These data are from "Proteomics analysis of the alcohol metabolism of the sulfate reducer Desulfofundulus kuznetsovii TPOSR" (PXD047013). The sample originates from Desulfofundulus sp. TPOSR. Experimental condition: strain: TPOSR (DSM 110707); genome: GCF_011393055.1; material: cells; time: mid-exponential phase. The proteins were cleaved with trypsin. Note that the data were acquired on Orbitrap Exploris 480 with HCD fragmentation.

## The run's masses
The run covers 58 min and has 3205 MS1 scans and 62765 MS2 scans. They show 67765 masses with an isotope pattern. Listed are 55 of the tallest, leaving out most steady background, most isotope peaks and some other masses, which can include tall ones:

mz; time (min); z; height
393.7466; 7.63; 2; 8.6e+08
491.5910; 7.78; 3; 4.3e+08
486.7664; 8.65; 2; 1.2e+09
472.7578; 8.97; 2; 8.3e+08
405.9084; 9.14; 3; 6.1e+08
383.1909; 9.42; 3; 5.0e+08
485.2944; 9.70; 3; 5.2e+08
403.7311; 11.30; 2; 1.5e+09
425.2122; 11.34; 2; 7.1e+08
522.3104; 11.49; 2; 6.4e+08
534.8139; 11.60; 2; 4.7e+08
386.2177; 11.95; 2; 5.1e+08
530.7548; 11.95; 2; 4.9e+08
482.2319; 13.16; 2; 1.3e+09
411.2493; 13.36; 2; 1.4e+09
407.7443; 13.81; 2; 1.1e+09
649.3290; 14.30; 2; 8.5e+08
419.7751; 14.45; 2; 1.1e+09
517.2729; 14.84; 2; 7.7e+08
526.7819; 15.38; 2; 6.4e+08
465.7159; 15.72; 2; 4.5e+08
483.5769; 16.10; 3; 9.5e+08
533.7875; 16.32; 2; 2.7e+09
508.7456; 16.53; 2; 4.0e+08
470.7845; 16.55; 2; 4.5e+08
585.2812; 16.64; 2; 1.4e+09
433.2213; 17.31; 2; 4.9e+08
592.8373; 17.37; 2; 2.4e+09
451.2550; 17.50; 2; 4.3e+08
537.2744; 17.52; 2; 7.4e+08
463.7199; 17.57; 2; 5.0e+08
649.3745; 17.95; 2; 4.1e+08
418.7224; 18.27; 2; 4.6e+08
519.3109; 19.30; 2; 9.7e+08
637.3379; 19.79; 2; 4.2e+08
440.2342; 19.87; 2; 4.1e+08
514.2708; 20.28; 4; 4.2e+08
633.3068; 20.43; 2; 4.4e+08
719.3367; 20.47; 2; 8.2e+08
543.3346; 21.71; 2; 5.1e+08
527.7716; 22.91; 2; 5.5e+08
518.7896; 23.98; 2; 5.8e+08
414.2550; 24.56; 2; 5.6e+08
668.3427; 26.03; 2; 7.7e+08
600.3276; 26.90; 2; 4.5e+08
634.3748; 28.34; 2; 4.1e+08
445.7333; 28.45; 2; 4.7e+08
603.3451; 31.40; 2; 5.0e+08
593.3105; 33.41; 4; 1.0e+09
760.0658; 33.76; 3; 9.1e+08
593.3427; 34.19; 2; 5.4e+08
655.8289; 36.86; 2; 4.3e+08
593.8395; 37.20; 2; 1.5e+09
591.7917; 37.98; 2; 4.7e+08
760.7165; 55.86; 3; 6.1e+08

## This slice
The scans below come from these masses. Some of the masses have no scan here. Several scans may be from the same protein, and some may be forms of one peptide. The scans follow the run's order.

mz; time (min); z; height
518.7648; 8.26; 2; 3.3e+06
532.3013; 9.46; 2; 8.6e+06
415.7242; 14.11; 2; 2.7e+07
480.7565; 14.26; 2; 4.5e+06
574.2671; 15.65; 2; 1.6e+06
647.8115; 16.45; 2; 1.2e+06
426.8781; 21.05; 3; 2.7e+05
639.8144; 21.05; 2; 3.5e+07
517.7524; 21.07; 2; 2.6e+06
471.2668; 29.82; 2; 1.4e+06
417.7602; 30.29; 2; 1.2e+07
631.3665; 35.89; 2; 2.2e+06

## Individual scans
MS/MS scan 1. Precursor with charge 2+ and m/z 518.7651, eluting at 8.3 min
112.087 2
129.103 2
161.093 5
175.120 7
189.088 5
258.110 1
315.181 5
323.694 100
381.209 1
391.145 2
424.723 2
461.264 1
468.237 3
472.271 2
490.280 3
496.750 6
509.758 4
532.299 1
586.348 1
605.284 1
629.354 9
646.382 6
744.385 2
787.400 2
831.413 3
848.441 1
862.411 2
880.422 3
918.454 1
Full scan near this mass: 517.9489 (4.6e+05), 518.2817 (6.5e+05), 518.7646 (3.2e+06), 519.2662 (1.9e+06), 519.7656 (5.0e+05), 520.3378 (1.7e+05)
Peptide call: TSSDPAFRR - almost certain
Protein: Formate--tetrahydrofolate ligase (fhs, A0A1M6DXT7, Desulfofundulus thermosubterraneus)
Matched peaks: [(112.087, "imm R-NH3"), (161.093, "a2"), (175.120, "y1"), (189.088, "b2"), (258.110, "b3-H2O"), (315.181, "y5-NH3^2"), (323.694, "y5^2"), (381.209, "y6^2"), (391.145, "b4"), (424.723, "y7^2"), (461.264, "y3-NH3"), (468.237, "y8^2"), (472.271, "PAFR internal"), (509.758, "prec-H2O^2"), (532.299, "y4-NH3"), (629.354, "y5-NH3"), (646.382, "y5"), (744.385, "y6-NH3"), (831.413, "y7-NH3"), (848.441, "y7"), (862.411, "b8"), (918.454, "y8-NH3")]

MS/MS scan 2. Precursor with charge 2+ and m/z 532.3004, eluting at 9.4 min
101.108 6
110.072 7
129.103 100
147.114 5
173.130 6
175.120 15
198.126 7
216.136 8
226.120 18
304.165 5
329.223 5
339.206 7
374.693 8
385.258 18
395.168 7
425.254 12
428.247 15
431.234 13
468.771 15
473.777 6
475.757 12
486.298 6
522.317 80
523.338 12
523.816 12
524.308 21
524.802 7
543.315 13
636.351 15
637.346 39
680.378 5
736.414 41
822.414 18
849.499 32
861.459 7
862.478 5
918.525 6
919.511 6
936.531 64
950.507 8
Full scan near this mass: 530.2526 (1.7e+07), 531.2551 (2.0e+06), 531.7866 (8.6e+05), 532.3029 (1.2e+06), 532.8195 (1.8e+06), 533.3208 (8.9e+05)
Peptide call: IKEQHPQLA - more likely than not
Protein: Prismane/CO dehydrogenase family protein (SAMN02745219_00170, A0A1M6AJH9, Desulfofundulus thermosubterraneus), if the peptide is right
Matched peaks: [(101.108, "imm K"), (110.072, "imm H"), (428.247, "y4"), (431.234, "b7^2"), (475.757, "y8^2"), (636.351, "b5"), (822.414, "y7"), (861.459, "b7"), (950.507, "y8")]

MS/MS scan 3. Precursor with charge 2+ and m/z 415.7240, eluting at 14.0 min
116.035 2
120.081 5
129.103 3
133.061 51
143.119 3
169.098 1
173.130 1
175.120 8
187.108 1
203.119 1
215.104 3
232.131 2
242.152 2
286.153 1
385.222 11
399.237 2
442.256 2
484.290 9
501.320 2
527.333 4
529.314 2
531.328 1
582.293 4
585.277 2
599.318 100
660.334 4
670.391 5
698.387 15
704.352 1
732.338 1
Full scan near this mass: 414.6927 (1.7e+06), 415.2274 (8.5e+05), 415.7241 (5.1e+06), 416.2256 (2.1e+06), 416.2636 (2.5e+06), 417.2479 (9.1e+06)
Peptide call: RIDVDVN - highly likely
Protein: Formate--tetrahydrofolate ligase (fhs, A0A1M6DXT7, Desulfofundulus thermosubterraneus)
Matched peaks: [(116.035, "y1-NH3"), (133.061, "y1"), (215.104, "y2-NH3"), (232.131, "y2"), (385.222, "b3"), (484.290, "b4"), (582.293, "b5-NH3"), (599.318, "b5"), (670.391, "a6"), (698.387, "b6")]

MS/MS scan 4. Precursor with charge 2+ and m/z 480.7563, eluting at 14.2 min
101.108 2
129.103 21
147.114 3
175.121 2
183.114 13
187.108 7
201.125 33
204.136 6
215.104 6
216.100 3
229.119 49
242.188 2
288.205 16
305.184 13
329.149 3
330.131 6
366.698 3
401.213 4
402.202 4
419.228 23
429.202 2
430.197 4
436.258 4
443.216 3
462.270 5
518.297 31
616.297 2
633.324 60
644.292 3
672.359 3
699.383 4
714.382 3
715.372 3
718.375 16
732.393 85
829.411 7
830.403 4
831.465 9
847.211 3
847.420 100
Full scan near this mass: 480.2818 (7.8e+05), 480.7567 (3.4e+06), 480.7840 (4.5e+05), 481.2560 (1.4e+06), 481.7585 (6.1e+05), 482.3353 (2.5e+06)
Peptide call: IDVDVNTGK - almost certain
Protein: Formate--tetrahydrofolate ligase (fhs, A0A1M6DXT7, Desulfofundulus thermosubterraneus)
Matched peaks: [(101.108, "imm K"), (129.103, "y1-H2O"), (147.114, "y1"), (187.108, "y2-NH3"), (201.125, "a2"), (204.136, "y2"), (215.104, "DV internal"), (216.100, "NT internal"), (229.119, "b2"), (305.184, "y3"), (329.149, "DVN internal"), (330.131, "DVD internal"), (366.698, "y7^2"), (401.213, "y4-H2O"), (402.202, "y4-NH3"), (419.228, "y4"), (429.202, "DVDV internal"), (430.197, "DVNT internal"), (443.216, "b4"), (518.297, "y5"), (616.297, "y6-NH3"), (633.324, "y6"), (714.382, "y7-H2O"), (715.372, "y7-NH3"), (732.393, "y7"), (829.411, "y8-H2O"), (847.420, "y8")]

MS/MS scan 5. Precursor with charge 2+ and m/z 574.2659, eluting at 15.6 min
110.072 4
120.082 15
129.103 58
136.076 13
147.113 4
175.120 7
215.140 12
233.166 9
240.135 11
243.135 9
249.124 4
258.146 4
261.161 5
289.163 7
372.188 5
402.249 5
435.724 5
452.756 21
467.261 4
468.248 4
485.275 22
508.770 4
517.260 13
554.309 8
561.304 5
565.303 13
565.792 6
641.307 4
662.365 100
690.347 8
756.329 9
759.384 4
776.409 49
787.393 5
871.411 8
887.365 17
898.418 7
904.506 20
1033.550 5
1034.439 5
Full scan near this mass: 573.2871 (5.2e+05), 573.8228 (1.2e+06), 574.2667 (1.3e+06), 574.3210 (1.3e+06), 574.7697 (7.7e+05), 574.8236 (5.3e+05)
Peptide call: LFMDEEHAR - highly likely
Protein: Uncharacterized conserved protein YloU, alkaline shock protein (Asp23) family (SAMN02745219_00945, A0A1M6DKB0, Desulfofundulus thermosubterraneus)
Matched peaks: [(110.072, "imm H"), (120.082, "imm F"), (175.120, "y1"), (233.166, "a2"), (261.161, "b2"), (641.307, "y5"), (756.329, "y6"), (887.365, "y7"), (1034.439, "y8")]

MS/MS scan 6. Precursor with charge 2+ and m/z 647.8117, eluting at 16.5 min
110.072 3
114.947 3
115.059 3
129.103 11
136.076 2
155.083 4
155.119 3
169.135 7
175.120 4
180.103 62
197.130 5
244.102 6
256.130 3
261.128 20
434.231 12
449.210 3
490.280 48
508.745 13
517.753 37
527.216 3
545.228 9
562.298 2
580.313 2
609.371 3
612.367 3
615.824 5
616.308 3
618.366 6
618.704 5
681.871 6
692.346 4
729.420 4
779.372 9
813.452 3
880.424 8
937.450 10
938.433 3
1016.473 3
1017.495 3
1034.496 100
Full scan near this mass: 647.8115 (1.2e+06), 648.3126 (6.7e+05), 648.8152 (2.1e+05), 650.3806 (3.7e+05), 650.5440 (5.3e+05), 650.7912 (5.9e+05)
Peptide call: LM[+15.9949]PGTSSDPAFR - almost certain
Protein: Formate--tetrahydrofolate ligase (fhs, A0A1M6DXT7, Desulfofundulus thermosubterraneus)
Matched peaks: [(155.083, "PG internal"), (175.120, "y1"), (197.130, "b2-CH4SO"), (256.130, "PGT internal"), (261.128, "b2"), (490.280, "y4"), (508.745, "y10-H2O^2"), (517.753, "y10^2"), (545.228, "PGTSSD internal"), (692.346, "y6"), (779.372, "y7"), (880.424, "y8"), (937.450, "y9"), (1016.473, "y10-H2O"), (1034.496, "y10")]

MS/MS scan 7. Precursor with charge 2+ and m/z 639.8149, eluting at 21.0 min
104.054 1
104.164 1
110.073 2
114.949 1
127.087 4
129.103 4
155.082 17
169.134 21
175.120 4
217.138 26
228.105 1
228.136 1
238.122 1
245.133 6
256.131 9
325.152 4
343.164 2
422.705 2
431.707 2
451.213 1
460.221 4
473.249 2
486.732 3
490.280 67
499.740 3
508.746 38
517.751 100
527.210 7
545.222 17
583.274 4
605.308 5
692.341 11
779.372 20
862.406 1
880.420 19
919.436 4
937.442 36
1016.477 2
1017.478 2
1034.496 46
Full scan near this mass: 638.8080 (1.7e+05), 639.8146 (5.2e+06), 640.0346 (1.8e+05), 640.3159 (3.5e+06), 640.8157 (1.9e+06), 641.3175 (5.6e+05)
Relative to scan 6, this peptide measures about 15.99 Da lighter. Recurring here: scan 6's y1, y4, y6, y7, y8, y9, y10 and y10^2. Moved by the same mass: scan 6's b2 to 245.133.
Peptide call: LMPGTSSDPAFR - almost certain
Protein: Formate--tetrahydrofolate ligase (fhs, A0A1M6DXT7, Desulfofundulus thermosubterraneus)
Matched peaks: [(104.054, "imm M"), (127.087, "PG-CO internal"), (155.082, "PG internal"), (175.120, "y1"), (217.138, "a2"), (238.122, "PGT-H2O internal"), (245.133, "b2"), (256.131, "PGT internal"), (343.164, "PGTS internal"), (431.707, "y8-H2O^2"), (460.221, "y9-H2O^2"), (473.249, "y4-NH3"), (490.280, "y4"), (508.746, "y10-H2O^2"), (517.751, "y10^2"), (545.222, "PGTSSD internal"), (583.274, "y11^2"), (605.308, "y5"), (692.341, "y6"), (779.372, "y7"), (862.406, "y8-H2O"), (880.420, "y8"), (919.436, "y9-H2O"), (937.442, "y9"), (1016.477, "y10-H2O"), (1017.478, "y10-NH3"), (1034.496, "y10")]

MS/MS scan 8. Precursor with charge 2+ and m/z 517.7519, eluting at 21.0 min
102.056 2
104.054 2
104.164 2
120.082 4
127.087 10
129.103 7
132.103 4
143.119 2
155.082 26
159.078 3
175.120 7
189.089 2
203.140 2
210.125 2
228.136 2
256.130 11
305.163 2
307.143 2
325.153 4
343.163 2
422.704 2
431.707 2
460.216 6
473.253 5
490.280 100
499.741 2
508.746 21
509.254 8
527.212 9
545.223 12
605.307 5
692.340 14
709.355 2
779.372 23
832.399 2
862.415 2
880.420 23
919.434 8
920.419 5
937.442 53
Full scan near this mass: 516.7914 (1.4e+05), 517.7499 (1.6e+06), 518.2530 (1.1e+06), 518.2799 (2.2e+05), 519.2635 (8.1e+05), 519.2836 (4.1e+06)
Against scan 7, the neutral mass is about 244.13 Da lighter. The two peak together, so the shorter may have broken off the longer in the ion source. Shared peaks include scan 7's y1, y4, y5, y6, y7, y8 and y9.
Peptide call: PGTSSDPAFR - almost certain
Protein: Formate--tetrahydrofolate ligase (fhs, A0A1M6DXT7, Desulfofundulus thermosubterraneus)
Matched peaks: [(120.082, "imm F"), (127.087, "a2"), (155.082, "b2"), (159.078, "GT internal"), (175.120, "y1"), (189.089, "TS internal"), (228.136, "a3"), (256.130, "b3"), (305.163, "y2-NH3"), (325.153, "b4-H2O"), (343.163, "b4"), (431.707, "y8-H2O^2"), (460.216, "y9-H2O^2"), (473.253, "y4-NH3"), (490.280, "y4"), (508.746, "prec-H2O^2"), (527.212, "b6-H2O"), (545.223, "b6"), (605.307, "y5"), (692.340, "y6"), (779.372, "y7"), (862.415, "y8-H2O"), (880.420, "y8"), (919.434, "y9-H2O"), (920.419, "y9-NH3"), (937.442, "y9")]

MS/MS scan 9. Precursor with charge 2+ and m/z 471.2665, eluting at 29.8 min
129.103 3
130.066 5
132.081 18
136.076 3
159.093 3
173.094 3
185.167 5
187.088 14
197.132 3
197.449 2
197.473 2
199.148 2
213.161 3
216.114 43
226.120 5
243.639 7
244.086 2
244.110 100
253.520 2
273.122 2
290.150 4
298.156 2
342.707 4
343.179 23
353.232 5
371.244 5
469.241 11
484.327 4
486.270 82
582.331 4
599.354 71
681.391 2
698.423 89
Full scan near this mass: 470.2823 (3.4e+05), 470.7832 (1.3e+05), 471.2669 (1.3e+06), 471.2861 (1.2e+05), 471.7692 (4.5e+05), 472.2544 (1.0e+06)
Peptide call: GWVLPVRD - almost certain
Protein: Formate--tetrahydrofolate ligase (fhs, A0A1M6DXT7, Desulfofundulus thermosubterraneus)
Matched peaks: [(159.093, "imm W"), (185.167, "VL-CO internal"), (197.132, "PV internal"), (213.161, "VL internal"), (216.114, "a2"), (243.639, "y4^2"), (244.110, "b2"), (273.122, "y2-NH3"), (290.150, "y2"), (343.179, "b3"), (353.232, "PVR internal"), (469.241, "y4-NH3"), (486.270, "y4"), (582.331, "y5-NH3"), (599.354, "y5"), (681.391, "y6-NH3"), (698.423, "y6")]

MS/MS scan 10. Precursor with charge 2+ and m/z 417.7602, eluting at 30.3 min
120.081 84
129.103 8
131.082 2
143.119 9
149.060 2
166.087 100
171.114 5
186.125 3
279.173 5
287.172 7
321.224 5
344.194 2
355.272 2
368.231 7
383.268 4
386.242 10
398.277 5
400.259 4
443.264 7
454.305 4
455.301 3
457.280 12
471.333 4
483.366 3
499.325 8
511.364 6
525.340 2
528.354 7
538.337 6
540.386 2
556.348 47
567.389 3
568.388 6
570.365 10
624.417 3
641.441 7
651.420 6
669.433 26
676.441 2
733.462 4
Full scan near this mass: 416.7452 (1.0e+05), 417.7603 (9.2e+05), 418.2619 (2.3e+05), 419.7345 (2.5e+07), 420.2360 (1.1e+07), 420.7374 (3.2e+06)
Peptide call: TGKVIGLF - about even; TGKVLGLF - about even
Mass alone cannot separate the I and L versions.
Protein: Formate--tetrahydrofolate ligase (fhs, A0A1M6DXT7, Desulfofundulus thermosubterraneus)
Matched peaks, assuming the first: [(120.081, "imm F"), (131.082, "a2"), (143.119, "IG-CO internal"), (166.087, "y1"), (171.114, "IG internal"), (186.125, "GK internal"), (279.173, "y2"), (287.172, "b3"), (368.231, "b4-H2O"), (383.268, "VIGL internal"), (386.242, "b4"), (398.277, "GKVI internal"), (471.333, "a5"), (499.325, "b5"), (528.354, "a6"), (538.337, "b6-H2O"), (556.348, "b6"), (641.441, "a7"), (651.420, "b7-H2O"), (669.433, "b7"), (676.441, "y6"), (733.462, "y7")]

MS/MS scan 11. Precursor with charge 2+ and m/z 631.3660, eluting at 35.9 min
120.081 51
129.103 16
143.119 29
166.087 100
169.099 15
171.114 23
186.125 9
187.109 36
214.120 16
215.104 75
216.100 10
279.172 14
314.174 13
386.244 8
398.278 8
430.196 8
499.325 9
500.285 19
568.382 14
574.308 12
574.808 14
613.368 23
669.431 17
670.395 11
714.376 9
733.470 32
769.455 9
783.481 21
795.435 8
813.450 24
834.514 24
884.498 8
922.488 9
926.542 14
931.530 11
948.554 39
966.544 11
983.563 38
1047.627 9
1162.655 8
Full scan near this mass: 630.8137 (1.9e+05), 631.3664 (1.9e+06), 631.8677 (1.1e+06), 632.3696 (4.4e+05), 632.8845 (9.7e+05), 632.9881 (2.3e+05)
Peptide call: VDVNTGKVIGLF - almost certain
Protein: Formate--tetrahydrofolate ligase (fhs, A0A1M6DXT7, Desulfofundulus thermosubterraneus)
Matched peaks: [(120.081, "imm F"), (143.119, "IG-CO internal"), (166.087, "y1"), (171.114, "IG internal"), (186.125, "GK internal"), (187.109, "a2"), (214.120, "VN internal"), (215.104, "b2"), (216.100, "NT internal"), (279.172, "y2"), (314.174, "b3"), (386.244, "TGKV internal"), (398.278, "GKVI internal"), (430.196, "DVNT internal"), (714.376, "b7"), (733.470, "y7"), (795.435, "b8-H2O"), (813.450, "b8"), (834.514, "y8"), (926.542, "b9"), (931.530, "y9-NH3"), (948.554, "y9"), (983.563, "b10"), (1047.627, "y10"), (1162.655, "y11")]

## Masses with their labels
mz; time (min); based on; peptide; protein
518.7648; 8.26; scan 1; TSSDPAFRR; fhs
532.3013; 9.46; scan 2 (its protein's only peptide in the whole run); IKEQHPQLA (uncertain); Prismane/CO dehydrogenase family protein (A0A1M6AJH9), if the peptide is right (rests on one peptide)
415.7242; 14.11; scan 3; RIDVDVN; fhs
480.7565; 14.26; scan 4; IDVDVNTGK; fhs
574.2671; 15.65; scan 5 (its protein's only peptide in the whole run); LFMDEEHAR; Uncharacterized conserved protein YloU, alkaline shock protein (Asp23) family (A0A1M6DKB0) (rests on one peptide)
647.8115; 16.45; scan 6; LM[+15.9949]PGTSSDPAFR; fhs
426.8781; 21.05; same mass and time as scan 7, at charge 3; LMPGTSSDPAFR; fhs
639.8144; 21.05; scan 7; LMPGTSSDPAFR; fhs
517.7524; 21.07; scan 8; PGTSSDPAFR; fhs
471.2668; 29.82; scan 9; GWVLPVRD; fhs
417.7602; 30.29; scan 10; TGKVIGLF (I or L uncertain); fhs
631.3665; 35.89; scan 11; VDVNTGKVIGLF; fhs

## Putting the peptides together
- Scans 1, 3, 4, 6, 7, 8, 9, 10 and 11: 8 peptides of Formate--tetrahydrofolate ligase (fhs, A0A1M6DXT7, Desulfofundulus thermosubterraneus). These scans cover residues 534-541 and 560-586 of its 586 residues.